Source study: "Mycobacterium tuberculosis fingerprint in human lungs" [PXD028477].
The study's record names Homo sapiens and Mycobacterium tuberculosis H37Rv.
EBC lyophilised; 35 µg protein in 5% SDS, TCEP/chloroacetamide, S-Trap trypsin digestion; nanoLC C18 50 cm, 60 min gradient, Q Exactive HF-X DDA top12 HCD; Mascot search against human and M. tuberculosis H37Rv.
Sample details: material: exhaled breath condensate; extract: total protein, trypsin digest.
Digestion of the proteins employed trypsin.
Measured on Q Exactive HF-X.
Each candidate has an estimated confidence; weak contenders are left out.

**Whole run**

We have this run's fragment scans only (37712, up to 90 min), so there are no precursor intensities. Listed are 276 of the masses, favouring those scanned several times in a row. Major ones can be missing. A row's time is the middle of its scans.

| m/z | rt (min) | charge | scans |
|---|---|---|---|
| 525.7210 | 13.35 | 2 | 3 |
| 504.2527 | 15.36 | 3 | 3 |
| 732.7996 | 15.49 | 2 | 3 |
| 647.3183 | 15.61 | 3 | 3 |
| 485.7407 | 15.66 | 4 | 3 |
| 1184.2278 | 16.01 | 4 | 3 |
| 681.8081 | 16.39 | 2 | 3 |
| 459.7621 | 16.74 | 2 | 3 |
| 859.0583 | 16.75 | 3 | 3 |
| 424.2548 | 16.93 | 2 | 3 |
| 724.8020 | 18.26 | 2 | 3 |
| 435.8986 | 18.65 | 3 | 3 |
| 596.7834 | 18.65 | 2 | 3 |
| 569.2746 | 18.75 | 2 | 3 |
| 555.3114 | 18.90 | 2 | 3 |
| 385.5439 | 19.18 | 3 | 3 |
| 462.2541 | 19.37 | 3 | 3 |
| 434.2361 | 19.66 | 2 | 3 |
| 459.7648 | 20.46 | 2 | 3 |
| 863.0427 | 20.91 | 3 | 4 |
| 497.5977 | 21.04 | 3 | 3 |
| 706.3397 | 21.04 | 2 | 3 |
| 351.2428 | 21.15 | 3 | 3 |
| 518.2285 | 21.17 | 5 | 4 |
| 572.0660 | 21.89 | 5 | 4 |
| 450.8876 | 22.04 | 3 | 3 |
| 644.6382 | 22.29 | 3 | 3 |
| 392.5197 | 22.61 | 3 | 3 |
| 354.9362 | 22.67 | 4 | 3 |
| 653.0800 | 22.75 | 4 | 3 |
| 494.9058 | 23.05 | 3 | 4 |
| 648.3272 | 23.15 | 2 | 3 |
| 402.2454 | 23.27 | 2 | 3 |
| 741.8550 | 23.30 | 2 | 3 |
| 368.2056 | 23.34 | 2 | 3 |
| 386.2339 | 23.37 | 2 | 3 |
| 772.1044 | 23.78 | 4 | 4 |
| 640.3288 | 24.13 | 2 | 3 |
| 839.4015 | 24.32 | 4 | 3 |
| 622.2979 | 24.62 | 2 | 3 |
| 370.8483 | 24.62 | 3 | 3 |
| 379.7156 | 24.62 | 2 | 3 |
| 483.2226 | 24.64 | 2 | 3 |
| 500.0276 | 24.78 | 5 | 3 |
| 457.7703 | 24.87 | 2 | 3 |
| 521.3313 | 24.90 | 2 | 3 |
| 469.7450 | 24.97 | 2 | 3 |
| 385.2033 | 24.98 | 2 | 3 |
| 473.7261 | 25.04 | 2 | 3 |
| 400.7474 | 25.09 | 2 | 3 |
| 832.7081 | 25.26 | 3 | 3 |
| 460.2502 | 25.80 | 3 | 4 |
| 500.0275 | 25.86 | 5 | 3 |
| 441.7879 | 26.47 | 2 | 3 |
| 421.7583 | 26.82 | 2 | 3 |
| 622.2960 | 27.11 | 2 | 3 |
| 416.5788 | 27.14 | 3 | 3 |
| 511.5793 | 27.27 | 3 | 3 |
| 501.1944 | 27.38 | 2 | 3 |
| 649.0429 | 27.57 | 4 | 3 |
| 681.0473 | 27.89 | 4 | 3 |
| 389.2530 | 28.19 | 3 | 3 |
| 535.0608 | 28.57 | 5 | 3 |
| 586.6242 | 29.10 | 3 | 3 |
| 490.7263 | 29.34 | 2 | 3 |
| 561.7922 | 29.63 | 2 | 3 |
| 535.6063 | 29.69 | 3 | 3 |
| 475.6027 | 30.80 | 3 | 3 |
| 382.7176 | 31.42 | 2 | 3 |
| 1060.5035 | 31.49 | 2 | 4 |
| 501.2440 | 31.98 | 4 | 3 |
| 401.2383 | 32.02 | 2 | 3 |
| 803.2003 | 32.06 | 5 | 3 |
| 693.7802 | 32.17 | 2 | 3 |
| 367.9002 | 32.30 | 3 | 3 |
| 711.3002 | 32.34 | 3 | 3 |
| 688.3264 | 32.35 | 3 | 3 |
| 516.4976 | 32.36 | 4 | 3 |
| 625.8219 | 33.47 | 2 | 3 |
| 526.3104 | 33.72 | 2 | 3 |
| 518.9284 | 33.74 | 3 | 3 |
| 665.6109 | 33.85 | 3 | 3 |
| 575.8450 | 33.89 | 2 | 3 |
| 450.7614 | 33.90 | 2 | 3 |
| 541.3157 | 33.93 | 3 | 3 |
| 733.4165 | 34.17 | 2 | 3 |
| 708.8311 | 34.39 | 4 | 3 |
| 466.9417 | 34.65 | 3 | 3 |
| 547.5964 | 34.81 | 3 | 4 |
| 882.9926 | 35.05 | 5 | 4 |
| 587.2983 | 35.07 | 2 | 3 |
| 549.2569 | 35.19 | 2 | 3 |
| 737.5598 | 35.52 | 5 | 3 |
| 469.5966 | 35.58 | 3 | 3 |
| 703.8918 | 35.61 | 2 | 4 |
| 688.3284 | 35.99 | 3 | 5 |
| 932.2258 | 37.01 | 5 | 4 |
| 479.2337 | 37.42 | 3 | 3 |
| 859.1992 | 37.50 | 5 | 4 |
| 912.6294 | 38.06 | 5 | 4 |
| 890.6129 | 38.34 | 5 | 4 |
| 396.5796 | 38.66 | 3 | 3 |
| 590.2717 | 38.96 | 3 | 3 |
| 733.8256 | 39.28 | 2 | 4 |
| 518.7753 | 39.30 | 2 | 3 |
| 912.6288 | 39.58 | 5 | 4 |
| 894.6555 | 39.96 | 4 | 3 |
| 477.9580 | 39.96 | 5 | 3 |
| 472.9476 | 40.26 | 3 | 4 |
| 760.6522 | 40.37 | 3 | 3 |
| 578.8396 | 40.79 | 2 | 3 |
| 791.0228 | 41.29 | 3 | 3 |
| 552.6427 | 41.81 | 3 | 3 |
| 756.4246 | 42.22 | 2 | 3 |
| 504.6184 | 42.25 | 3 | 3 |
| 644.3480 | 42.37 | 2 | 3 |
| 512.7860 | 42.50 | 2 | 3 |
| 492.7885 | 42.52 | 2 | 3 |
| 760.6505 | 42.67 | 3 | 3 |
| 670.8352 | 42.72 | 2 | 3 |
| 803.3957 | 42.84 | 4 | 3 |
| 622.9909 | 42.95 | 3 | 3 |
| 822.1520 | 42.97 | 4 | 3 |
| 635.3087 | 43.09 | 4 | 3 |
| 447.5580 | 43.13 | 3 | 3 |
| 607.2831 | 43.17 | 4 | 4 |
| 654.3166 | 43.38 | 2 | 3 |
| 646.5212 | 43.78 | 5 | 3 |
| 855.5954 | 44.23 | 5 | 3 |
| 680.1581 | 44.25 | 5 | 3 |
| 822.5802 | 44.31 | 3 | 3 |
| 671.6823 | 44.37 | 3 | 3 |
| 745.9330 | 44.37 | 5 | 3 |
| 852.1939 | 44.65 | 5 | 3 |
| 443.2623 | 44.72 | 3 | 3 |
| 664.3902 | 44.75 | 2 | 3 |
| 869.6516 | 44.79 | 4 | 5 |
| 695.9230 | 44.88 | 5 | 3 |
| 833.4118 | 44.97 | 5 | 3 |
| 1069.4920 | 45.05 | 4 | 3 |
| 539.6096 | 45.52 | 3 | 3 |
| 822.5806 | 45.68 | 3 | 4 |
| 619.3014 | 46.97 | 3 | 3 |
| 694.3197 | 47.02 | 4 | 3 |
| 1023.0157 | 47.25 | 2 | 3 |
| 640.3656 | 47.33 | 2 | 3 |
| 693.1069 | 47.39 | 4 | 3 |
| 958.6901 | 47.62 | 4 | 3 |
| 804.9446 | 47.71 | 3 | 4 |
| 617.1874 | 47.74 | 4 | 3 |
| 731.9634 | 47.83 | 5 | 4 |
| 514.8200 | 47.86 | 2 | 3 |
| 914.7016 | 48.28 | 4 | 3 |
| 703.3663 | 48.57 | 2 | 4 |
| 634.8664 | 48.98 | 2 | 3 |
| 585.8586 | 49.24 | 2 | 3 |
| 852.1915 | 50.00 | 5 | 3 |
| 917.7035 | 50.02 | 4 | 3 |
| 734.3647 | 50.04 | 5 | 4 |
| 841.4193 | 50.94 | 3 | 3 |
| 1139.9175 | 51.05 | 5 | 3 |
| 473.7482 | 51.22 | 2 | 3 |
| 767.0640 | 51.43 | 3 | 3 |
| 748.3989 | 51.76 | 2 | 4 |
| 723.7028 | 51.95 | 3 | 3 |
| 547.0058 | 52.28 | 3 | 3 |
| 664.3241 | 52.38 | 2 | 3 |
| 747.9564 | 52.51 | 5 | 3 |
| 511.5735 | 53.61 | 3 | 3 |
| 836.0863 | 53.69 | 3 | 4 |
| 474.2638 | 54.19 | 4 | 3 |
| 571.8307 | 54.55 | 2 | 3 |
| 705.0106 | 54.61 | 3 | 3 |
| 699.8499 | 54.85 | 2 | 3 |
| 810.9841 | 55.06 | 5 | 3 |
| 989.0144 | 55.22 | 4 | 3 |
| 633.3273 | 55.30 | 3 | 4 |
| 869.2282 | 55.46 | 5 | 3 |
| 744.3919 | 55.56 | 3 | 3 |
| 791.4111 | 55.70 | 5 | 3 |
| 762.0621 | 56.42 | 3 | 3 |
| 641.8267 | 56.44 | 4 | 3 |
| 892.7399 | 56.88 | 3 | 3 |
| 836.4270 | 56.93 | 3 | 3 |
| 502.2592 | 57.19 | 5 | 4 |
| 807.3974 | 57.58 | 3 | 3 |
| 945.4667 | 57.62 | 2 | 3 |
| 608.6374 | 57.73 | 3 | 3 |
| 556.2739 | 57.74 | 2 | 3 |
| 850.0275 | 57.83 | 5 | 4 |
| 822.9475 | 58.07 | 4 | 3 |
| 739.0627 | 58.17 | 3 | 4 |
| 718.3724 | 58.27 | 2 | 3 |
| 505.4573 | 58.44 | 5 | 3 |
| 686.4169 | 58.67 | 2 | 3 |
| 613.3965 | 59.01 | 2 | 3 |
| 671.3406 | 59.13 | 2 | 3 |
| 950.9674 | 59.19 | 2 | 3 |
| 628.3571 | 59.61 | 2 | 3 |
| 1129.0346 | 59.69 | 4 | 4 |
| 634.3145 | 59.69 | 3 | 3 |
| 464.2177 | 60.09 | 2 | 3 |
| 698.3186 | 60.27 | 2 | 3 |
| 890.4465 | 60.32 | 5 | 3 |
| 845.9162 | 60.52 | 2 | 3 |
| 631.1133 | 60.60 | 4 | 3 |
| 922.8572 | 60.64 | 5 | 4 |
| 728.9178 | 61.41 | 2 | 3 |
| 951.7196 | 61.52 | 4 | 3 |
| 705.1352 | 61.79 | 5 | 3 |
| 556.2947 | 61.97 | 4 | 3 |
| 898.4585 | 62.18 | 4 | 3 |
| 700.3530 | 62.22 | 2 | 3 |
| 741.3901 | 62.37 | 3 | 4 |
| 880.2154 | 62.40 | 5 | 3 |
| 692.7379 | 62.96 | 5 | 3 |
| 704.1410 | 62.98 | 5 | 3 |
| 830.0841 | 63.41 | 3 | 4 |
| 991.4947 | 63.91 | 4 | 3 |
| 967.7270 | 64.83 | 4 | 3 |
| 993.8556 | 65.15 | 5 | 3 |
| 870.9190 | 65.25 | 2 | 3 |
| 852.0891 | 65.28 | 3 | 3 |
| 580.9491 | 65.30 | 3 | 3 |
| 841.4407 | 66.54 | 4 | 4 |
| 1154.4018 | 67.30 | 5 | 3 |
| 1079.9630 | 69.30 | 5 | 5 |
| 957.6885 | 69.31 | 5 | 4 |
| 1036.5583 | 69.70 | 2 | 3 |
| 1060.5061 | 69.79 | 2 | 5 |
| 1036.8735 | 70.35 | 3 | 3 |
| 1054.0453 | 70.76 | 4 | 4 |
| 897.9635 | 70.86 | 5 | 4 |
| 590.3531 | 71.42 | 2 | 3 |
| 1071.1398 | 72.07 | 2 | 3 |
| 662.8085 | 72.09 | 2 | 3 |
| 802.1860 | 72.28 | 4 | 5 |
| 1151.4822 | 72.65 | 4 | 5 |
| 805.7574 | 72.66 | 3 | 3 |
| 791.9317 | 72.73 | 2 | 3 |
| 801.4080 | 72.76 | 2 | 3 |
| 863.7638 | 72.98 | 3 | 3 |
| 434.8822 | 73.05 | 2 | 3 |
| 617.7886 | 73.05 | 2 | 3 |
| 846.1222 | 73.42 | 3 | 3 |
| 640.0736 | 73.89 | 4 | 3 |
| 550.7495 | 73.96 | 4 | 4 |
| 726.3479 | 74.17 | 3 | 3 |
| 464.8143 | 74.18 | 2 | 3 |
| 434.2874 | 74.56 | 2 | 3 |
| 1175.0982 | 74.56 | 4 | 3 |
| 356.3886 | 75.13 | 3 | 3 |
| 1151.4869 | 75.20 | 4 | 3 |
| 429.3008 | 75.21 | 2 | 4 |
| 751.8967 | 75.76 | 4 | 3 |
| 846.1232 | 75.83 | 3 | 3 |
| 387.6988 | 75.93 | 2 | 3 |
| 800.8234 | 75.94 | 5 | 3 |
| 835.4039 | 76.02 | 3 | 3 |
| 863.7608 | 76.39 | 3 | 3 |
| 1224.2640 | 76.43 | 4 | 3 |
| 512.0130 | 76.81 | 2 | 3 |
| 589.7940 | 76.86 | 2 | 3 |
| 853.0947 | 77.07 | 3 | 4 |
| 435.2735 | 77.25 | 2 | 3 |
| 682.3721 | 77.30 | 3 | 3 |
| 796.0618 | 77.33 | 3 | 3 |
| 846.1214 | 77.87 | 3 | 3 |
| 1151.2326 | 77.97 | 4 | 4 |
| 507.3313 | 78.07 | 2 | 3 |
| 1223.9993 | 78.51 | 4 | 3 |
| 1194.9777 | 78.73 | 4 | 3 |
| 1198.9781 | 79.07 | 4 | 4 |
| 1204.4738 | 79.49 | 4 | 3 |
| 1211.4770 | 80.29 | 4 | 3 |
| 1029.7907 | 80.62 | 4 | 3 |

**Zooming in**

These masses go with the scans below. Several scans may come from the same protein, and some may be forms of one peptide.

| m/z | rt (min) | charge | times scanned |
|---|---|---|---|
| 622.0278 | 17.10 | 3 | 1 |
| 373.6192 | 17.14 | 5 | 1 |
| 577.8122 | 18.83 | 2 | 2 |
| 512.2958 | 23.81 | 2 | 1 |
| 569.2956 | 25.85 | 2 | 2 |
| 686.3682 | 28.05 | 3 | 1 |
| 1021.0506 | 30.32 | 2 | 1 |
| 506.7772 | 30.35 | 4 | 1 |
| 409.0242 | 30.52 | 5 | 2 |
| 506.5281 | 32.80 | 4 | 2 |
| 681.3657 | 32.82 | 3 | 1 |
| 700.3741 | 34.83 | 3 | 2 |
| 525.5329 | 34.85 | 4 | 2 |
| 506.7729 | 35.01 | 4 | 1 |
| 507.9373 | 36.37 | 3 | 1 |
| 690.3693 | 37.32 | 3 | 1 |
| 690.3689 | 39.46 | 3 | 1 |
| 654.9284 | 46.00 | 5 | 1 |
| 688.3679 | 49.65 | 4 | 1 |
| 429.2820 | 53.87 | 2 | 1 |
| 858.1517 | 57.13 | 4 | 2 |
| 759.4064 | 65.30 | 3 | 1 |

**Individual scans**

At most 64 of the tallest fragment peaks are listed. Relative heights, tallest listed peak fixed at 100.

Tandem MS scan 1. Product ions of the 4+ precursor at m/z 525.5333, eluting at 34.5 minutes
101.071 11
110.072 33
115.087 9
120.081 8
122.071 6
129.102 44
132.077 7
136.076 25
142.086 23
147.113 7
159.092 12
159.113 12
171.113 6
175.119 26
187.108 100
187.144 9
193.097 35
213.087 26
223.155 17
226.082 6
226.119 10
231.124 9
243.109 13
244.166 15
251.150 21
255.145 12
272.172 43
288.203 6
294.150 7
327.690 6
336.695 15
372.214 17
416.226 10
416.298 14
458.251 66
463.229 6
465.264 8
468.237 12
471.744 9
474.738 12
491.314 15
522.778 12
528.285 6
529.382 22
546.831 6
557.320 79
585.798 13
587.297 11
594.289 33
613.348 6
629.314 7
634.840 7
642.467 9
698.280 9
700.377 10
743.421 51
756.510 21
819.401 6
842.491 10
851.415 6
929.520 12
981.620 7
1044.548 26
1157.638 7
Suggested sequence: GYKHTLNQIDSVK[Carboxymethyl]VWPR
Match probability: 75%
Lower-ranked matches: something else (25%)
Fragment assignments: 187.11 [int(SV)]; 557.32 [y4]; 458.25 [y3]; 743.42 [y5]; 272.17 [y2]; 193.10 [a2]; 110.07 [imm(H)]; 175.12 [y1]; 1044.55 [y8]; 136.08 [imm(Y)]; 372.21 [y5(2+)]; 585.80 [b10(2+)]; 243.11 [int(NQ)]; 159.09 [imm(W)]; 159.11 [int(SV-CO)]; 522.78 [y8(2+)]; 255.15 [y2-NH3]; 929.52 [y7]; 468.24 [b4-H2O]; 587.30 [b5]; 101.07 [imm(Q)]; 700.38 [b6]; 842.49 [y6]; 471.74 [b8(2+)]; 465.26 [y7(2+)]; 629.31 [b11(2+)]; 294.15 [b5(2+)]; 1157.64 [y9]; 634.84 [y10-NH3(2+)]; 528.29 [b9(2+)]; 463.23 [b8-NH3(2+)]

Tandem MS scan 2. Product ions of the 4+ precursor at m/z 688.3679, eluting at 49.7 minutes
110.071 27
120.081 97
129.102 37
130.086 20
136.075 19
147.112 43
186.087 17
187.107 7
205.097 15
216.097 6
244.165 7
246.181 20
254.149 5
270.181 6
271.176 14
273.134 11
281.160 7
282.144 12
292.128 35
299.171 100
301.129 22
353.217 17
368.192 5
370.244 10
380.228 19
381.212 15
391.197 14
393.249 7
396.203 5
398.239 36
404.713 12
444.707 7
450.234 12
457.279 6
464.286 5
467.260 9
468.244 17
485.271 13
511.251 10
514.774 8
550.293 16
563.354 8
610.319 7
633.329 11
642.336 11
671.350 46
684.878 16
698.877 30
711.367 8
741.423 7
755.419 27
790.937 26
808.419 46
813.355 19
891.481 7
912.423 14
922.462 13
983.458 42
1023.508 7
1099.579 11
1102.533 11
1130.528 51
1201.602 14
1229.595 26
Suggested sequence: HYIGGLLHHAPSLLAFTNPTVNSYK
Match probability: 99%
Lower-ranked matches: none
Fragment assignments: 120.08 [imm(F)]; 808.42 [y7]; 147.11 [y1]; 129.10 [y1-H2O]; 698.88 [b13(2+)]; 755.42 [b14(2+)]; 110.07 [imm(H)]; 790.94 [b15(2+)]; 301.13 [b2]; 130.09 [y1-NH3]; 136.08 [imm(Y)]; 550.29 [b10(2+)]; 391.20 [int(YIGG)]; 922.46 [y8]; 404.71 [y7(2+)]; 642.34 [b12(2+)]; 633.33 [b12-H2O(2+)]; 1099.58 [b10]; 273.13 [a2]; 511.25 [y4]; 514.77 [b9(2+)]; 711.37 [y6]; 1023.51 [y9]; 610.32 [y5]; 891.48 [b8]; 216.10 [int(TN)]; 396.20 [b3-H2O]

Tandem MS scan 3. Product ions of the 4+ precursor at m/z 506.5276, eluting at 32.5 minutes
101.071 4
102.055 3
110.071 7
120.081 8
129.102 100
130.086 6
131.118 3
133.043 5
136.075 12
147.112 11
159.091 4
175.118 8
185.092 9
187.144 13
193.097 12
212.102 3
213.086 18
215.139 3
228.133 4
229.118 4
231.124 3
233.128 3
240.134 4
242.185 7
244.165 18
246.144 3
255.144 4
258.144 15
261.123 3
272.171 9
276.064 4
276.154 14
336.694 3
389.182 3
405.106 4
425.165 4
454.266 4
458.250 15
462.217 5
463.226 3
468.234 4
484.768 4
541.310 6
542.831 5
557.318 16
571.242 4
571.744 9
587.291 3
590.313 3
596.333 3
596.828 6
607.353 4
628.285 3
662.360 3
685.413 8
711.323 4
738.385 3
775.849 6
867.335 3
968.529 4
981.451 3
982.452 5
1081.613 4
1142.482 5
Suggested sequence: GYKHTLNQID[Dehydrated]SVKVWPR
Match probability: 50%
Lower-ranked matches: GYKHTLNQIDS[Dehydrated]VKVWPR (40%)
Localization is not certain.
Fragment assignments for the first candidate: 557.32 [y4]; 458.25 [y3]; 136.08 [imm(Y)]; 193.10 [a2]; 272.17 [y2]; 685.41 [y5]; 175.12 [y1]; 110.07 [imm(H)]; 596.83 [y10-NH3(2+)]; 541.31 [y9(2+)]; 484.77 [y8(2+)]; 968.53 [y8]; 101.07 [imm(Q)]; 468.23 [b4-H2O]; 255.14 [y2-NH3]; 159.09 [imm(W)]; 1081.61 [y9]; 587.29 [b5]; 596.33 [y10-H2O(2+)]; 662.36 [y11(2+)]; 463.23 [b8-NH3(2+)]

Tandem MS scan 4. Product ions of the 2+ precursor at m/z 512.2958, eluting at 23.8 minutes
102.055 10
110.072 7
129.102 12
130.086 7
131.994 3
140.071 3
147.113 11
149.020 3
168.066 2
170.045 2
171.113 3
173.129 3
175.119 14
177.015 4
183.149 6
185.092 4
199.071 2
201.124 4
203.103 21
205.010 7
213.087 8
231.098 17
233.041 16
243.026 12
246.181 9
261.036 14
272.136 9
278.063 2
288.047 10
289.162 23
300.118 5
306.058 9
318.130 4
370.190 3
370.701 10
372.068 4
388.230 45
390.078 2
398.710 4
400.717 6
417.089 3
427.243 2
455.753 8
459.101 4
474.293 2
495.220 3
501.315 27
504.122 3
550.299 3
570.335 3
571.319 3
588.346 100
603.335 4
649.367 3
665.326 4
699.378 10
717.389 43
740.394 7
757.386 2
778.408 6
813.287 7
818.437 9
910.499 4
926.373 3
Suggested sequence: IGLHEVEVK
Match probability: 90%
Lower-ranked matches: none
Fragment assignments: 129.10 [y1-H2O]; 147.11 [y1]; 370.70 [y6(2+)]; 102.06 [imm(E)]; 246.18 [y2]; 455.75 [y8(2+)]; 130.09 [y1-NH3]; 740.39 [y6]; 110.07 [imm(H)]; 778.41 [b7]; 603.34 [y5]; 910.50 [y8]; 550.30 [b5]; 649.37 [b6]; 171.11 [b2]; 427.24 [y7(2+)]; 474.29 [y4]

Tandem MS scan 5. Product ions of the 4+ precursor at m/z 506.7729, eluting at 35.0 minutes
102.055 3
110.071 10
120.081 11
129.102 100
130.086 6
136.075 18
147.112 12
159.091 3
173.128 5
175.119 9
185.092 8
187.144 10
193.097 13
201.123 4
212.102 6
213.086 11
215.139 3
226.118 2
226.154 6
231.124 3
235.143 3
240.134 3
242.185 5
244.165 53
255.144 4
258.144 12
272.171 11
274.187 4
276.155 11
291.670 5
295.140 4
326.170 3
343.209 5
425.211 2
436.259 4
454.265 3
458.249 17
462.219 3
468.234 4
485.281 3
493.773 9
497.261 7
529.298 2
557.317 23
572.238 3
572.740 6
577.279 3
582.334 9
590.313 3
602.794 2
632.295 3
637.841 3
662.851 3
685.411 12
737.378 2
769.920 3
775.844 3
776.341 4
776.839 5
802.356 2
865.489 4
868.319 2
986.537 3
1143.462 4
Suggested sequence: GYKHTLN[Ammonia-loss]QIDSVKVWPR
Match probability: 45%
Lower-ranked matches: GYKHTLNQ[Ammonia-loss]IDSVKVWPR (30%); something else (25%)
Localization is not certain.
Fragment assignments for the first candidate: 557.32 [y4]; 136.08 [imm(Y)]; 458.25 [y3]; 193.10 [a2]; 685.41 [y5]; 272.17 [y2]; 110.07 [imm(H)]; 175.12 [y1]; 493.77 [y8(2+)]; 343.21 [y5(2+)]; 468.23 [b4-H2O]; 436.26 [y7(2+)]; 255.14 [y2-NH3]; 159.09 [imm(W)]; 986.54 [y8]; 662.85 [y11(2+)]; 577.28 [b10(2+)]; 769.92 [y13(2+)]

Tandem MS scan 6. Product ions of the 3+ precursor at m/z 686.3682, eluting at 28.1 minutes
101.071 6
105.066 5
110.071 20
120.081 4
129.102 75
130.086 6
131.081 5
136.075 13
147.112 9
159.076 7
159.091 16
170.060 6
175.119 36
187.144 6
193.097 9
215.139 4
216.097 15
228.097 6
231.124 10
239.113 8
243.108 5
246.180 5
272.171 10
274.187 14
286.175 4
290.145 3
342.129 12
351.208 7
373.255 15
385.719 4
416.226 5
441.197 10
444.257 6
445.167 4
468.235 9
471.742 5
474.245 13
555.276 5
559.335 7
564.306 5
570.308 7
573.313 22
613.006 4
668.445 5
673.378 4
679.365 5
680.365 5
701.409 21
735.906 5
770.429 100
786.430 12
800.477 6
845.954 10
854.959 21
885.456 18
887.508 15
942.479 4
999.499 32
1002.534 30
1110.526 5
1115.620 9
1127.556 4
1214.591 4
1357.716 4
Suggested sequence: GYKHTLNQIDSVKVW[Oxidation]PR
Match probability: 75%
Lower-ranked matches: something else (25%)
Fragment assignments: 175.12 [y1]; 1002.53 [y8]; 573.31 [y4]; 701.41 [y5]; 854.96 [y14(2+)]; 110.07 [imm(H)]; 159.09 [imm(W)]; 887.51 [y7]; 136.08 [imm(Y)]; 474.25 [y3]; 786.43 [y13(2+)]; 272.17 [y2]; 845.95 [y14-H2O(2+)]; 468.24 [b4-H2O]; 193.10 [a2]; 1115.62 [y9]; 239.11 [int(HT)]; 570.31 [y14(3+)]; 351.21 [y5(2+)]; 187.14 [int(TL-CO)]; 444.26 [y7(2+)]; 800.48 [y6]; 101.07 [imm(Q)]; 680.37 [p-H2O(3+)]; 679.37 [y11(2+)]; 243.11 [int(NQ)]; 735.91 [y12(2+)]; 471.74 [b8(2+)]; 942.48 [b8]; 613.01 [y15(3+)]; 1357.72 [y11]; 215.14 [int(TL)]

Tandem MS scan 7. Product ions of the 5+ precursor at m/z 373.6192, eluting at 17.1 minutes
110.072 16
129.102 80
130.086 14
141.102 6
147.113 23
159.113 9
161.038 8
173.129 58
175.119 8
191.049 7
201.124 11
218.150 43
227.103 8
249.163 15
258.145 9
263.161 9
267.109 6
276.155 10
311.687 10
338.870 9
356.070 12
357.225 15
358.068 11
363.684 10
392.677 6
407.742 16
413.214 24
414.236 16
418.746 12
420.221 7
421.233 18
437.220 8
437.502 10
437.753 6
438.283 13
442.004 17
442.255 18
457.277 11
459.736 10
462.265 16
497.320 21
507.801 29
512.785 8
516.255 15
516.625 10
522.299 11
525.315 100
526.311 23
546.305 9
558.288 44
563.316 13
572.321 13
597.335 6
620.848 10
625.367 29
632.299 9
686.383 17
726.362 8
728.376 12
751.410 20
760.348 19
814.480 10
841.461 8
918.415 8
Suggested sequence: VSIRPAPETVKKPQDAK
Match probability: 99%
Lower-ranked matches: none
Fragment assignments: 129.10 [y1-H2O]; 558.29 [y5]; 218.15 [y2]; 507.80 [y9(2+)]; 147.11 [y1]; 686.38 [y6]; 414.24 [y11(3+)]; 407.74 [y7(2+)]; 357.23 [int(SIR)]; 130.09 [y1-NH3]; 438.28 [b4-H2O]; 572.32 [y10(2+)]; 563.32 [y10-H2O(2+)]; 522.30 [y14(3+)]; 201.12 [y2-NH3]; 457.28 [y8(2+)]; 620.85 [y11(2+)]; 814.48 [y7]; 338.87 [y9(3+)]; 159.11 [a2]

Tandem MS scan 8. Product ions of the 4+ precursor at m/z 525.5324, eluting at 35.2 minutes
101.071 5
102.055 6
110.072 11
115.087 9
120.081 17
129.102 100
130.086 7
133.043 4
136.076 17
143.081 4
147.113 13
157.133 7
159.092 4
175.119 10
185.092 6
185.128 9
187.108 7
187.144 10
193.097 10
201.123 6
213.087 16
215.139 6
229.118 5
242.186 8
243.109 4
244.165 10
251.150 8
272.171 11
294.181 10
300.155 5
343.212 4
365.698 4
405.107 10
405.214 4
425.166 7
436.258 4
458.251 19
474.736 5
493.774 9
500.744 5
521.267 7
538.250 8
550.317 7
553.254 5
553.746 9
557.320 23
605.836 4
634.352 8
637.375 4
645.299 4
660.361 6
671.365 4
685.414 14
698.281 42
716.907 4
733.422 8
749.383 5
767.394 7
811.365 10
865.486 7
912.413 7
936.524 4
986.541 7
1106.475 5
Suggested sequence: GYK[Carboxymethyl]HTLNQIDSVKVWPR
Match probability: 70%
Lower-ranked matches: something else (30%)
Fragment assignments: 557.32 [y4]; 458.25 [y3]; 136.08 [imm(Y)]; 685.41 [y5]; 272.17 [y2]; 110.07 [imm(H)]; 193.10 [a2]; 175.12 [y1]; 493.77 [y8(2+)]; 986.54 [y8]; 550.32 [y9(2+)]; 500.74 [b8(2+)]; 101.07 [imm(Q)]; 605.84 [y10-NH3(2+)]; 436.26 [y7(2+)]; 645.30 [b5]; 343.21 [y5(2+)]; 671.37 [y11(2+)]; 159.09 [imm(W)]

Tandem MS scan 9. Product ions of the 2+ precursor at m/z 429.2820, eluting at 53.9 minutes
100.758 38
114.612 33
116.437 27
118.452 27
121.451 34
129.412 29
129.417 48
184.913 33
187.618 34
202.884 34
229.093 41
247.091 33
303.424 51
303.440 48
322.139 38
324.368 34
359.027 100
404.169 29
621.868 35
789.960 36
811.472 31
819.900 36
Suggested sequence: NNLKKLK
Match probability: 30%
Lower-ranked matches: NNIKKLK (30%); something else (40%)
These differ only by I and L, which have the same mass.
Fragment assignments for the first candidate: 229.09 [b2]

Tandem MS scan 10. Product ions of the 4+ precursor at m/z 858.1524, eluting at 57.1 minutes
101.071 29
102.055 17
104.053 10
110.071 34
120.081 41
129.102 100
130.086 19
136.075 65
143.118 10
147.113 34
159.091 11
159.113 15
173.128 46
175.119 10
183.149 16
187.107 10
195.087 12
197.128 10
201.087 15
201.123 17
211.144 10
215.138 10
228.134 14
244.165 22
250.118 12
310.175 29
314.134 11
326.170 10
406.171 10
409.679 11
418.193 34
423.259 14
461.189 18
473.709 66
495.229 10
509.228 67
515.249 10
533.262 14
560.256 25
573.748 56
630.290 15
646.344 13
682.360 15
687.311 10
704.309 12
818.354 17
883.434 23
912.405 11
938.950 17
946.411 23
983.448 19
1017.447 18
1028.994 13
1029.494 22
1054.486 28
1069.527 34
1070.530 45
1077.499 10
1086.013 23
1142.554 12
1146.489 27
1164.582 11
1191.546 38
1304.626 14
Suggested sequence: GHHEVGSGGQAEINYQFNSLLHAADDMQLYK
Match probability: 99%
Lower-ranked matches: none
Fragment assignments: 129.10 [y1-H2O]; 509.23 [b11(2+)]; 473.71 [b10(2+)]; 136.08 [imm(Y)]; 573.75 [b12(2+)]; 173.13 [int(SL-CO)]; 120.08 [imm(F)]; 1191.55 [y10]; 110.07 [imm(H)]; 147.11 [y1]; 310.18 [y2]; 101.07 [imm(Q)]; 1054.49 [y9]; 1146.49 [b12]; 560.26 [b5]; 946.41 [b10]; 883.43 [y15(2+)]; 1086.01 [y18(2+)]; 1029.49 [y17(2+) M+1]; 130.09 [y1-NH3]; 983.45 [y8]; 461.19 [b4]; 1017.45 [b11]; 938.95 [y16-NH3(2+)]; 102.06 [imm(E)]; 818.35 [b9]; 201.12 [int(SL)]; 201.09 [int(AE)]; 682.36 [y5]; 630.29 [b13(2+)]; 1304.63 [y11]; 228.13 [int(IN)]; 423.26 [y3]; 1028.99 [y17(2+)]; 1142.55 [y19(2+)]; 195.09 [b2]; 704.31 [b7]; 314.13 [b3-H2O]; 409.68 [b9(2+)]; 912.41 [y7]; 1077.50 [y18-NH3(2+)]; 104.05 [imm(M)]; 687.31 [b14(2+)]; 406.17 [int(NYQ)]

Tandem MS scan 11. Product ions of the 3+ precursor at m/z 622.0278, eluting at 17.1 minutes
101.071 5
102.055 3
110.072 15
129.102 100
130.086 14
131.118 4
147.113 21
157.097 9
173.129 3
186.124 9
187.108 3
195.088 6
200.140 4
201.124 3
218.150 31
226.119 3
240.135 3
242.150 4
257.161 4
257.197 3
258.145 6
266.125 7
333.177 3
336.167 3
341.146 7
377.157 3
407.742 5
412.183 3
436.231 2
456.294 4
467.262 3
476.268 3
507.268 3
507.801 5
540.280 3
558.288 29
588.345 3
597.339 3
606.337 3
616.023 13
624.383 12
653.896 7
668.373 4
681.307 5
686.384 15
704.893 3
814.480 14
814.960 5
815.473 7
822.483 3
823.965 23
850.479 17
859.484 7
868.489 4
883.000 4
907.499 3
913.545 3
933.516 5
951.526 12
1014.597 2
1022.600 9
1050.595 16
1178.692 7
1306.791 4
Same neutral mass as scan 7, in a different charge state and at about the same time. The peaks in common include that scan's y1, y2, y5, y6, y7, y7(2+) and y9(2+).
Suggested sequence: VSIRPAPETVKKPQDAK
Match probability: 99%
Lower-ranked matches: none
Fragment assignments: 129.10 [y1-H2O]; 218.15 [y2]; 558.29 [y5]; 823.97 [b15(2+)]; 147.11 [y1]; 850.48 [b8]; 1050.60 [b10]; 686.38 [y6]; 130.09 [y1-NH3]; 814.48 [y7]; 616.02 [p-H2O(3+)]; 624.38 [b6]; 951.53 [b9]; 1022.60 [a10]; 341.15 [int(PQD)]; 1178.69 [b11]; 859.48 [b16(2+)]; 653.90 [b12(2+)]; 507.80 [y9(2+)]; 933.52 [b9-H2O]; 407.74 [y7(2+)]; 101.07 [imm(Q)]; 814.96 [b15-H2O(2+)]; 456.29 [b4]; 200.14 [y2-H2O]; 883.00 [y16(2+)]; 668.37 [y6-H2O]; 1306.79 [b12]; 476.27 [b9(2+)]; 257.20 [int(KK)]; 201.12 [y2-NH3]; 913.55 [y8]; 467.26 [b9-H2O(2+)]; 412.18 [int(PQDA)]; 704.89 [y13(2+)]; 540.28 [y5-H2O]; 822.48 [a8]; 333.18 [y3]; 226.12 [int(PQ)]; 187.11 [b2]; 102.06 [imm(E)]; 1014.60 [y9]

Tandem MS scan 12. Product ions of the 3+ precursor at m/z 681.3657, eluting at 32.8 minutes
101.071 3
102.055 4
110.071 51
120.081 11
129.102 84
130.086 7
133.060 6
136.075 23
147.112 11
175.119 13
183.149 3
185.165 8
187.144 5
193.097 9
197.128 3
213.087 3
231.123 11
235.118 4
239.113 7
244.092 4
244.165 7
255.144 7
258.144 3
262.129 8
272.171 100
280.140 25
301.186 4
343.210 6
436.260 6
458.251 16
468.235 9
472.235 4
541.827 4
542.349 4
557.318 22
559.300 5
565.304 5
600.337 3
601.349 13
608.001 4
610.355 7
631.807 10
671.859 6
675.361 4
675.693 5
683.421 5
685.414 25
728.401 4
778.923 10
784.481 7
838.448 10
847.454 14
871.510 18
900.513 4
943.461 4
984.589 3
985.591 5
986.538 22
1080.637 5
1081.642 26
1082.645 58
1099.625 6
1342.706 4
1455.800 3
Suggested sequence: GYKHTLN[Deamidated]QIDSVKVWPR
Match probability: 70%
Lower-ranked matches: GYKHTLNQ[Deamidated]IDSVKVWPR (30%)
Localization is not certain.
Fragment assignments for the first candidate: 272.17 [y2]; 110.07 [imm(H)]; 685.41 [y5]; 136.08 [imm(Y)]; 986.54 [y8]; 557.32 [y4]; 871.51 [y7]; 458.25 [y3]; 847.45 [y14(2+)]; 175.12 [y1]; 838.45 [y14-H2O(2+)]; 778.92 [y13(2+)]; 468.24 [b4-H2O]; 193.10 [a2]; 239.11 [int(HT)]; 255.14 [y2-NH3]; 784.48 [y6]; 436.26 [y7(2+)]; 671.86 [y11(2+)]; 343.21 [y5(2+)]; 1099.63 [y9]; 565.30 [y14(3+)]; 675.69 [p-NH3(3+)]; 728.40 [y12(2+)]; 244.09 [int(N[Deamidated]Q)]; 608.00 [y15(3+)]; 943.46 [b8]; 472.24 [b8(2+)]; 1342.71 [y11]; 675.36 [p-H2O(3+)]; 101.07 [imm(Q)]; 1455.80 [y12]

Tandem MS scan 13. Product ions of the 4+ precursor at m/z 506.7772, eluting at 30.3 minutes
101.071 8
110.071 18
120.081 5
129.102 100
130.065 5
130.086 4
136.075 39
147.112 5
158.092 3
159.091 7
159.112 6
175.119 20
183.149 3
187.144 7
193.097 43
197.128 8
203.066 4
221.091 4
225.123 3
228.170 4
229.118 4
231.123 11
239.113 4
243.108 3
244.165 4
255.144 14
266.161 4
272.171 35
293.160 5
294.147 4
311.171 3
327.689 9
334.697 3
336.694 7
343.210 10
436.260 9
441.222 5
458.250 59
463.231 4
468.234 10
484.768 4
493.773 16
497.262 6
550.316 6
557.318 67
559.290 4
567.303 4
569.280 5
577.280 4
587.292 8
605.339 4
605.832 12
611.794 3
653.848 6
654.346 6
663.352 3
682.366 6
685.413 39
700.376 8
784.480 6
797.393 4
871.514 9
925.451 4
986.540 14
Suggested sequence: GYKHTLNQ[Ammonia-loss]IDSVKVWPR
Match probability: 30%
Lower-ranked matches: GYKHTLN[Ammonia-loss]QIDSVKVWPR (10%); something else (60%)
Localization is not certain.
Fragment assignments for the first candidate: 557.32 [y4]; 458.25 [y3]; 193.10 [a2]; 136.08 [imm(Y)]; 685.41 [y5]; 272.17 [y2]; 175.12 [y1]; 110.07 [imm(H)]; 493.77 [y8(2+)]; 255.14 [y2-NH3]; 986.54 [y8]; 605.83 [y10(2+)]; 343.21 [y5(2+)]; 468.23 [b4-H2O]; 871.51 [y7]; 436.26 [y7(2+)]; 587.29 [b5]; 700.38 [b6]; 197.13 [int(Q[Ammonia-loss]I-CO)]; 159.09 [imm(W)]; 654.35 [y11-H2O(2+) M+1]; 784.48 [y6]; 653.85 [y11-H2O(2+)]; 550.32 [y9(2+)]; 682.37 [b6-H2O]; 569.28 [b5-H2O]; 441.22 [y3-NH3]; 239.11 [int(HT)]; 577.28 [b10(2+)]; 484.77 [y8-H2O(2+)]; 228.17 [int(VK)]; 221.09 [b2]; 797.39 [b7-NH3]; 266.16 [int(KH)]; 925.45 [b8]; 229.12 [int(ID)]; 294.15 [b5(2+)]; 203.07 [int(DS)]; 463.23 [b8(2+)]; 611.79 [b11-H2O(2+)]; 225.12 [int(Q[Ammonia-loss]I)]; 334.70 [y5-NH3(2+)]; 158.09 [y1-NH3]

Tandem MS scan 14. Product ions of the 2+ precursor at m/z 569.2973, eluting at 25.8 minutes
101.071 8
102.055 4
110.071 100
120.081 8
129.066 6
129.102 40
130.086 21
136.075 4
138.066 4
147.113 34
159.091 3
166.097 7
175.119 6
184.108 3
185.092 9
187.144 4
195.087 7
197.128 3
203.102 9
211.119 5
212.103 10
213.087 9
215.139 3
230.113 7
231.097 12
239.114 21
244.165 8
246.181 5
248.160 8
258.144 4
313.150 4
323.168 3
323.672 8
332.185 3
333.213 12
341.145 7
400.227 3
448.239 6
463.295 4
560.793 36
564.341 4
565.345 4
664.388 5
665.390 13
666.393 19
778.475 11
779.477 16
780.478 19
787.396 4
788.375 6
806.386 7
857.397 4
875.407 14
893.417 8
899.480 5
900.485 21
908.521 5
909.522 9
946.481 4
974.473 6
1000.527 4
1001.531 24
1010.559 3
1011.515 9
Suggested sequence: HTLN[Ammonia-loss]QIDSVK
Match probability: 40%
Lower-ranked matches: HTLNQ[Ammonia-loss]IDSVK (30%); something else (30%)
Localization is not certain.
Fragment assignments for the first candidate: 110.07 [imm(H)]; 129.10 [y1-H2O]; 147.11 [y1]; 130.09 [y1-NH3]; 239.11 [b2]; 333.21 [y3]; 101.07 [imm(Q)]; 448.24 [y4]; 211.12 [a2]; 899.48 [y8]; 246.18 [y2]; 1000.53 [y9]

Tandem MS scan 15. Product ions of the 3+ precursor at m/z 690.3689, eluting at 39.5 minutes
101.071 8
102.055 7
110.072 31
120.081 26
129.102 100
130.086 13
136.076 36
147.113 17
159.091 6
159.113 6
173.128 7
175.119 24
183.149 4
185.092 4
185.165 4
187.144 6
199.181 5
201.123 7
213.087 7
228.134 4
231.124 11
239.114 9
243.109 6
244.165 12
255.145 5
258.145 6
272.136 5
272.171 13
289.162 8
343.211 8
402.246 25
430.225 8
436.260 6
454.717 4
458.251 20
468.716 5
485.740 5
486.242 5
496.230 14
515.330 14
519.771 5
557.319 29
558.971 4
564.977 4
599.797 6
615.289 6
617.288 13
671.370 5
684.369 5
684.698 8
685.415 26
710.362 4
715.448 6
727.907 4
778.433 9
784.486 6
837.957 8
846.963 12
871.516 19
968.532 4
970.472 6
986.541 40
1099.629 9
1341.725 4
Suggested sequence: [Formyl]-GYKHTLNQIDSVKVWPR
Match probability: 45%
Lower-ranked matches: GYK[Formyl]HTLNQIDSVKVWPR (40%); something else (15%)
Localization is not certain.
Fragment assignments for the first candidate: 986.54 [y8]; 136.08 [imm(Y)]; 110.07 [imm(H)]; 557.32 [y4]; 685.42 [y5]; 175.12 [y1]; 458.25 [y3]; 871.52 [y7]; 496.23 [b4-H2O]; 272.17 [y2]; 846.96 [y14(2+)]; 778.43 [y13(2+)]; 1099.63 [y9]; 239.11 [int(HT)]; 837.96 [y14-H2O(2+)]; 101.07 [imm(Q)]; 343.21 [y5(2+)]; 684.70 [p-NH3(3+)]; 436.26 [y7(2+)]; 970.47 [b8]; 243.11 [int(NQ)]; 159.09 [imm(W)]; 784.49 [y6]; 599.80 [b10(2+)]; 615.29 [b5]; 486.24 [b8(2+) M+1]; 255.15 [y2-NH3]; 485.74 [b8(2+)]; 684.37 [p-H2O(3+)]; 671.37 [y11(2+)]; 564.98 [y14(3+)]; 1341.73 [y11]; 727.91 [y12(2+)]; 710.36 [b6-H2O]; 968.53 [y8-H2O]; 228.13 [int(LN)]

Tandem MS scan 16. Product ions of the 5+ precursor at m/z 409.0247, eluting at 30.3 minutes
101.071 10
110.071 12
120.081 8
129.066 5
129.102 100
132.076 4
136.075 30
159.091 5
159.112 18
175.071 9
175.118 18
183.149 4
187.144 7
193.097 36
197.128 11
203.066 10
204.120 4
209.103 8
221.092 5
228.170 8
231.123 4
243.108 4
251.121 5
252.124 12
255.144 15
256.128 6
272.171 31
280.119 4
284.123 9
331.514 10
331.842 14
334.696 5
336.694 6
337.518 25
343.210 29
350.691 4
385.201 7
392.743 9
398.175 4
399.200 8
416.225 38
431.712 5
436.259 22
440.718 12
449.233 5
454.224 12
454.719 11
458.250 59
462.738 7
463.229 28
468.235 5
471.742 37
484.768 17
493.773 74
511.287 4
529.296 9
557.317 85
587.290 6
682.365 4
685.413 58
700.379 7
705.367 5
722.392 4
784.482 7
Suggested sequence: GYKHTLNQIDSVKVWPR
Match probability: 99%
Lower-ranked matches: none
Fragment assignments: 557.32 [y4]; 493.77 [y8(2+)]; 458.25 [y3]; 685.41 [y5]; 471.74 [b8(2+)]; 193.10 [a2]; 272.17 [y2]; 136.08 [imm(Y)]; 343.21 [y5(2+)]; 463.23 [b8-NH3(2+)]; 436.26 [y7(2+)]; 175.12 [y1]; 484.77 [y8-H2O(2+)]; 255.14 [y2-NH3]; 110.07 [imm(H)]; 101.07 [imm(Q)]; 203.07 [int(DS)]; 392.74 [y6(2+)]; 175.07 [int(DS-CO)]; 228.17 [int(VK)]; 399.20 [b7-NH3(2+)]; 462.74 [b8-H2O(2+)]; 700.38 [b6]; 784.48 [y6]; 587.29 [b5]; 334.70 [y5-NH3(2+)]; 221.09 [b2]; 468.24 [b4-H2O]; 159.09 [imm(W)]; 243.11 [int(NQ)]; 350.69 [b6(2+)]; 682.37 [b6-H2O]

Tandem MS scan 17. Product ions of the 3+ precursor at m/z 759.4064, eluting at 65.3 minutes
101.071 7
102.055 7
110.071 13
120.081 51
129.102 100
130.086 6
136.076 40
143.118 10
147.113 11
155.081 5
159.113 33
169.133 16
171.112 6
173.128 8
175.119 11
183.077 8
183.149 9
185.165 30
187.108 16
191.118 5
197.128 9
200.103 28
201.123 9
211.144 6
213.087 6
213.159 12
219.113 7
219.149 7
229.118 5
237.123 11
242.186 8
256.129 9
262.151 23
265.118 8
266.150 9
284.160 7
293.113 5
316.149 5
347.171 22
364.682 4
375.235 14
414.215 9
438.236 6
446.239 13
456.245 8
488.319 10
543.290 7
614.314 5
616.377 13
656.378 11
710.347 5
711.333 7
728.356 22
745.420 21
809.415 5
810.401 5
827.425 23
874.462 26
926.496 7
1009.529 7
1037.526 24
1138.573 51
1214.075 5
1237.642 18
Suggested sequence: LVPGTSLSANVVTYEEQILSR
Match probability: 99%
Lower-ranked matches: none
Fragment assignments: 1138.57 [y9]; 136.08 [imm(Y)]; 185.17 [a2]; 874.46 [y7]; 1037.53 [y8]; 262.15 [y2]; 745.42 [y6]; 1237.64 [y10]; 375.24 [y3]; 616.38 [y5]; 213.16 [b2]; 175.12 [y1]; 488.32 [y4]; 256.13 [int(PGT)]; 456.25 [int(PGTSL)]; 102.06 [imm(E)]; 101.07 [imm(Q)]

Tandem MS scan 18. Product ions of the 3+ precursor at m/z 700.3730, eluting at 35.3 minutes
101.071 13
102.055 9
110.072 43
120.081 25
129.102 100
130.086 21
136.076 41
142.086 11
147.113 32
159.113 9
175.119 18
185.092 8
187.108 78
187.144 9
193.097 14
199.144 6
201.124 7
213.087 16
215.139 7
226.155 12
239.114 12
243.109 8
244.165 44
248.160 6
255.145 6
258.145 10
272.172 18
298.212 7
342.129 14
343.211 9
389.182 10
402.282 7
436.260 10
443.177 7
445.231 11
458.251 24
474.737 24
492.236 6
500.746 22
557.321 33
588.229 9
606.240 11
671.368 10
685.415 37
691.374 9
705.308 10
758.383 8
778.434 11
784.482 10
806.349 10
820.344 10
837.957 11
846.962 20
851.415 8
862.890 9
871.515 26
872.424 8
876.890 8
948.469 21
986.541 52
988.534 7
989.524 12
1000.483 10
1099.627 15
Relative to scan 16, the neutral mass is about 58.01 Da heavier. Shared peaks include scan 16's y1, y2, y3, y4, y5, y5(2+), y6 and y7(2+). Moved by the same mass, divided by the ion's charge: scan 16's b6 to 758.38, b8(2+) to 500.75.
Suggested sequence: GYK[Carboxymethyl]HTLNQIDSVKVWPR
Match probability: 70%
Lower-ranked matches: something else (30%)
Fragment assignments: 187.11 [int(SV)]; 986.54 [y8]; 110.07 [imm(H)]; 136.08 [imm(Y)]; 685.42 [y5]; 557.32 [y4]; 871.52 [y7]; 458.25 [y3]; 500.75 [b8(2+)]; 846.96 [y14(2+)]; 175.12 [y1]; 272.17 [y2]; 1099.63 [y9]; 193.10 [a2]; 101.07 [imm(Q)]; 239.11 [int(HT)]; 778.43 [y13(2+)]; 837.96 [y14-H2O(2+)]; 436.26 [y7(2+)]; 1000.48 [b8]; 389.18 [b3-H2O]; 784.48 [y6]; 671.37 [y11(2+)]; 343.21 [y5(2+)]; 187.14 [int(TL-CO)]; 159.11 [int(SV-CO)]; 872.42 [b7]; 243.11 [int(NQ)]; 758.38 [b6]; 215.14 [int(TL)]; 255.15 [y2-NH3]; 492.24 [b8-NH3(2+)]

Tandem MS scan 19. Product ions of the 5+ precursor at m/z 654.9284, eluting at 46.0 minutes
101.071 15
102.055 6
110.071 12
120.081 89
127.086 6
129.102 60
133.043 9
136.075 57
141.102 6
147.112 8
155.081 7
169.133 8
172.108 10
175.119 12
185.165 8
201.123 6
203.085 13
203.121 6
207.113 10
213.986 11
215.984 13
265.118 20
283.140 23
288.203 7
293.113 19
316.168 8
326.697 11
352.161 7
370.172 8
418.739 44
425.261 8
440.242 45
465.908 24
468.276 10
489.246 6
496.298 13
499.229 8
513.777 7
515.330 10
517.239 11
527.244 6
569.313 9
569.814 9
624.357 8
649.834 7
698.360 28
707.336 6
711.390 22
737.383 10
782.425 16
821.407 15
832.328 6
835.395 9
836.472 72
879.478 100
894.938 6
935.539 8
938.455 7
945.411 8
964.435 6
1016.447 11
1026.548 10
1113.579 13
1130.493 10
Suggested sequence: YEIEHC[Carbamidomethyl]LANKVGLNFSPGQSFPASQAHLR
Match probability: 99%
Lower-ranked matches: none
Fragment assignments: 879.48 [y8]; 120.08 [imm(F)]; 136.08 [imm(Y)]; 440.24 [y8(2+)]; 698.36 [y13(2+)]; 465.91 [y13(3+)]; 283.14 [int(PGQ)]; 711.39 [y6]; 265.12 [a2]; 293.11 [b2]; 782.43 [y7]; 821.41 [b14(2+)]; 101.07 [imm(Q)]; 1113.58 [y10]; 496.30 [y4]; 175.12 [y1]; 110.07 [imm(H)]; 1016.45 [b8]; 517.24 [int(PGQSF)]; 1130.49 [b9]; 1026.55 [y9]; 133.04 [imm(C(cam))]; 425.26 [y3]; 316.17 [int(FPA)]; 370.17 [int(SPGQ)]; 945.41 [b7]; 624.36 [y5]; 155.08 [int(PG)]; 513.78 [y9(2+)]; 649.83 [y12(2+)]; 288.20 [y2]; 938.46 [b16(2+)]; 832.33 [b6]; 894.94 [b15(2+)]; 102.06 [imm(E)]; 127.09 [int(PG-CO)]

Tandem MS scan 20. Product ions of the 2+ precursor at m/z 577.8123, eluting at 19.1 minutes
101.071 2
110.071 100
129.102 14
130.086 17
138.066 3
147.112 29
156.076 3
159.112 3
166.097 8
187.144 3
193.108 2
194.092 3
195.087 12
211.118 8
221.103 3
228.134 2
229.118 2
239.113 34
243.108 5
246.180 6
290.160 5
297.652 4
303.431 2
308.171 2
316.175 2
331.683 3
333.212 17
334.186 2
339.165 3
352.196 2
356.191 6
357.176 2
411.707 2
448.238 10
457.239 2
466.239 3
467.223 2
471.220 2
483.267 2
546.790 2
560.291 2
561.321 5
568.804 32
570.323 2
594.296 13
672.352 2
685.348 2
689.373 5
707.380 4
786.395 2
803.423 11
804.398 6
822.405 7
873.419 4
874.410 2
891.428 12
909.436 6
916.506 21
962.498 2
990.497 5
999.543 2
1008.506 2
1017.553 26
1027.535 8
Suggested sequence: HTLNQIDSVK
Match probability: 99%
Lower-ranked matches: none
Fragment assignments: 110.07 [imm(H)]; 239.11 [b2]; 568.80 [p-H2O(2+)]; 147.11 [y1]; 1017.55 [y9]; 916.51 [y8]; 130.09 [y1-NH3]; 333.21 [y3]; 129.10 [y1-H2O]; 594.30 [b5]; 891.43 [b8-H2O]; 803.42 [y7]; 448.24 [y4]; 211.12 [a2]; 822.41 [b7]; 356.19 [int(LNQ)]; 246.18 [y2]; 804.40 [b7-H2O]; 909.44 [b8]; 689.37 [y6]; 243.11 [int(NQ)]; 990.50 [b9-H2O]; 561.32 [y5]; 297.65 [b5(2+)]; 707.38 [b6]; 221.10 [b2-H2O]; 466.24 [b4]; 457.24 [int(TLNQ)]; 101.07 [imm(Q)]; 352.20 [b3]; 1008.51 [b9]; 672.35 [y6-NH3]; 471.22 [int(NQID)]; 229.12 [int(ID)]; 999.54 [y9-H2O]; 334.19 [b3-H2O]; 228.13 [int(LN)]; 357.18 [int(QID)]; 786.40 [y7-NH3]; 411.71 [b7(2+)]

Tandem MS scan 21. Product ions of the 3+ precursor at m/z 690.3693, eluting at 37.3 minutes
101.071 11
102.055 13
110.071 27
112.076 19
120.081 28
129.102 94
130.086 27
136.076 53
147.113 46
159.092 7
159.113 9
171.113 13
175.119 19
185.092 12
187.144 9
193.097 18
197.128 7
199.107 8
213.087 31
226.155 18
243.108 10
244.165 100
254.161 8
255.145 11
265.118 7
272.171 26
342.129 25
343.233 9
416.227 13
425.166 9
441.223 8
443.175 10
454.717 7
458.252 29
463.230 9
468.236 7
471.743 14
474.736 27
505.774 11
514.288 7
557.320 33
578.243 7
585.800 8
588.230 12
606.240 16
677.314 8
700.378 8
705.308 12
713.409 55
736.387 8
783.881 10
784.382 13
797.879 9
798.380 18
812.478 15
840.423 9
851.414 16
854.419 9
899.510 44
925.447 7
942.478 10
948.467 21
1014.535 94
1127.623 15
Compared with scan 16, the neutral mass is about 28.00 Da heavier. Shared peaks include scan 16's b6, b8(2+), y1, y2, y3 and y4. Shifted by that mass: scan 16's y5 to 713.41, y6 to 812.48.
Suggested sequence: GYKHTLNQIDSVK[Formyl]VWPR
Match probability: 90%
Lower-ranked matches: none
Fragment assignments: 1014.54 [y8]; 713.41 [y5]; 136.08 [imm(Y)]; 899.51 [y7]; 557.32 [y4]; 458.25 [y3]; 110.07 [imm(H)]; 272.17 [y2]; 175.12 [y1]; 193.10 [a2]; 812.48 [y6]; 1127.62 [y9]; 471.74 [b8(2+)]; 255.15 [y2-NH3]; 101.07 [imm(Q)]; 243.11 [int(NQ)]; 942.48 [b8]; 463.23 [b8-NH3(2+)]; 254.16 [y2-H2O]; 585.80 [b10(2+)]; 441.22 [y3-NH3]; 700.38 [b6]; 159.09 [imm(W)]; 468.24 [b4-H2O]; 925.45 [b8-NH3]

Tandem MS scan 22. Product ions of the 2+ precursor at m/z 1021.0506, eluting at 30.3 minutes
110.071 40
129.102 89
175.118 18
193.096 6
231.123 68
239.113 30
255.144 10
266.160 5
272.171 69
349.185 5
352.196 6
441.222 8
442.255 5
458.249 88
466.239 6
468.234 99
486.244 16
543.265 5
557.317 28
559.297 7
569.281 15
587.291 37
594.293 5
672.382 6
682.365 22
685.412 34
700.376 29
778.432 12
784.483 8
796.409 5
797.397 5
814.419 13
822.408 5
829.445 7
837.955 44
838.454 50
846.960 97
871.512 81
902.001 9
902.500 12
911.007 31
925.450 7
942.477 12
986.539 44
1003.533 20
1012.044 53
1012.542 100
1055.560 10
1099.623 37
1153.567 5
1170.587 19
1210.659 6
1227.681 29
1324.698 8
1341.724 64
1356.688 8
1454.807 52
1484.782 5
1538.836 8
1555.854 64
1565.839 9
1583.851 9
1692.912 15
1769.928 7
Same neutral mass as scan 16, at another charge and at about the same time. Shared peaks include scan 16's b5, b6, y1, y2, y3, y4, y5 and y6.
Suggested sequence: GYKHTLNQIDSVKVWPR
Match probability: 99%
Lower-ranked matches: none
Fragment assignments: 1012.54 [p-NH3(2+)]; 468.23 [b4-H2O]; 846.96 [y14(2+)]; 458.25 [y3]; 871.51 [y7]; 272.17 [y2]; 1341.72 [y11]; 1555.85 [y13]; 1012.04 [p-H2O(2+)]; 1454.81 [y12]; 838.45 [y14-NH3(2+)]; 837.96 [y14-H2O(2+)]; 986.54 [y8]; 110.07 [imm(H)]; 587.29 [b5]; 1099.62 [y9]; 685.41 [y5]; 911.01 [y15(2+)]; 239.11 [int(HT)]; 700.38 [b6]; 1227.68 [y10]; 557.32 [y4]; 682.37 [b6-H2O]; 1170.59 [b10]; 175.12 [y1]; 486.24 [b4]; 569.28 [b5-H2O]; 1692.91 [y14]; 814.42 [b7]; 942.48 [b8]; 902.50 [y15-NH3(2+)]; 778.43 [y13(2+)]; 1055.56 [b9]; 255.14 [y2-NH3]; 902.00 [y15-H2O(2+)]; 1565.84 [b14-H2O]; 1583.85 [b14]; 1356.69 [b12]; 1324.70 [y11-NH3]; 1538.84 [y13-NH3]; 784.48 [y6]; 441.22 [y3-NH3]; 559.30 [a5]; 1769.93 [b15]; 925.45 [b8-NH3]; 672.38 [a6]; 466.24 [int(HTLN)]; 1210.66 [y10-NH3]; 352.20 [int(HTL)]; 193.10 [a2]; 796.41 [b7-H2O]; 349.19 [b3]; 1484.78 [b13]; 797.40 [b7-NH3]; 1153.57 [b10-NH3]; 266.16 [int(KH)]

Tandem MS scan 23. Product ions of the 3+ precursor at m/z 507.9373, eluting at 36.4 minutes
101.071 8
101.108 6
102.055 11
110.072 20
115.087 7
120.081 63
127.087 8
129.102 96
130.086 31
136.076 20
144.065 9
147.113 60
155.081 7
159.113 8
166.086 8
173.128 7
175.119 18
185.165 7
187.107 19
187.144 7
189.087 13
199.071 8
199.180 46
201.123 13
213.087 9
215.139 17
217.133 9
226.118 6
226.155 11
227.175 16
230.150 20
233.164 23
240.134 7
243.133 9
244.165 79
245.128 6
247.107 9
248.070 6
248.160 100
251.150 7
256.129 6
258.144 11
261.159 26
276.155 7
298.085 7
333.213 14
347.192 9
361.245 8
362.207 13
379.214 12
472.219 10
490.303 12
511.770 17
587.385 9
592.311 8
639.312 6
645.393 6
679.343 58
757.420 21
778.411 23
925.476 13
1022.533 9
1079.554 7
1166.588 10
Suggested sequence: ILESGPFVSC[Carbamidomethyl]VK[Carboxymethyl]K
Match probability: 75%
Lower-ranked matches: something else (25%)
Fragment assignments: 129.10 [y1-H2O]; 120.08 [imm(F)]; 147.11 [y1]; 679.34 [y5]; 199.18 [a2]; 130.09 [y1-NH3]; 778.41 [y6]; 511.77 [y8(2+)]; 227.18 [b2]; 333.21 [y2]; 925.48 [y7]; 102.06 [imm(E)]; 1166.59 [y10]; 1022.53 [y8]; 592.31 [y4]; 1079.55 [y9]; 639.31 [y11-H2O(2+)]; 101.11 [imm(K)]

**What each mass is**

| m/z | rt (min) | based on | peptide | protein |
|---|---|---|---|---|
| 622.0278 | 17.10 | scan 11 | VSIRPAPETVKKPQDAK | - |
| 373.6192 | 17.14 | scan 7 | VSIRPAPETVKKPQDAK | - |
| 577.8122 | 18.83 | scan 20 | HTLNQIDSVK | - |
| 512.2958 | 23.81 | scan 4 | IGLHEVEVK | - |
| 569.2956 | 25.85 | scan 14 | HTLN[Ammonia-loss]QIDSVK (only a guess) | - |
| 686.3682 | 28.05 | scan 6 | GYKHTLNQIDSVKVW[Oxidation]PR (uncertain) | - |
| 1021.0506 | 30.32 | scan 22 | GYKHTLNQIDSVKVWPR | - |
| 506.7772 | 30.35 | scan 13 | GYKHTLNQ[Ammonia-loss]IDSVKVWPR (only a guess) | - |
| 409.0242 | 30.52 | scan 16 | GYKHTLNQIDSVKVWPR | - |
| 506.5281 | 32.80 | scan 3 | GYKHTLNQID[Dehydrated]SVKVWPR (site uncertain) | - |
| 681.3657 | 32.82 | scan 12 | GYKHTLN[Deamidated]QIDSVKVWPR (site uncertain) | - |
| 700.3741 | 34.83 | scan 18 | GYK[Carboxymethyl]HTLNQIDSVKVWPR (uncertain) | - |
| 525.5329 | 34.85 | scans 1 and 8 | GYKHTLNQIDSVK[Carboxymethyl]VWPR (uncertain) | - |
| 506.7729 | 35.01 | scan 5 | GYKHTLN[Ammonia-loss]QIDSVKVWPR (only a guess) | - |
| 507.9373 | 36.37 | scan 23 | ILESGPFVSC[Carbamidomethyl]VK[Carboxymethyl]K (uncertain) | - |
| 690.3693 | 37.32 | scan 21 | GYKHTLNQIDSVK[Formyl]VWPR | - |
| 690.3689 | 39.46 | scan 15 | [Formyl]-GYKHTLNQIDSVKVWPR (site uncertain) | - |
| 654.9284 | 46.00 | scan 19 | YEIEHC[Carbamidomethyl]LANKVGLNFSPGQSFPASQAHLR | - |
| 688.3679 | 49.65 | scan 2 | HYIGGLLHHAPSLLAFTNPTVNSYK | glnA1 |
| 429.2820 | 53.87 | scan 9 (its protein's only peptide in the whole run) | NNLKKLK (only a guess) | NOC3L (or a close relative), if the peptide is right (rests on one peptide) |
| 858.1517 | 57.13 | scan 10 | GHHEVGSGGQAEINYQFNSLLHAADDMQLYK | glnA1 |
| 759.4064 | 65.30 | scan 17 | LVPGTSLSANVVTYEEQILSR | lpdC |

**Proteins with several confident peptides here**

- Scans 2 and 10: 2 peptides of Glutamine synthetase (glnA1, P9WN39, Mycobacterium tuberculosis). These scans cover residues 216-246 and 304-328 of its 478 residues.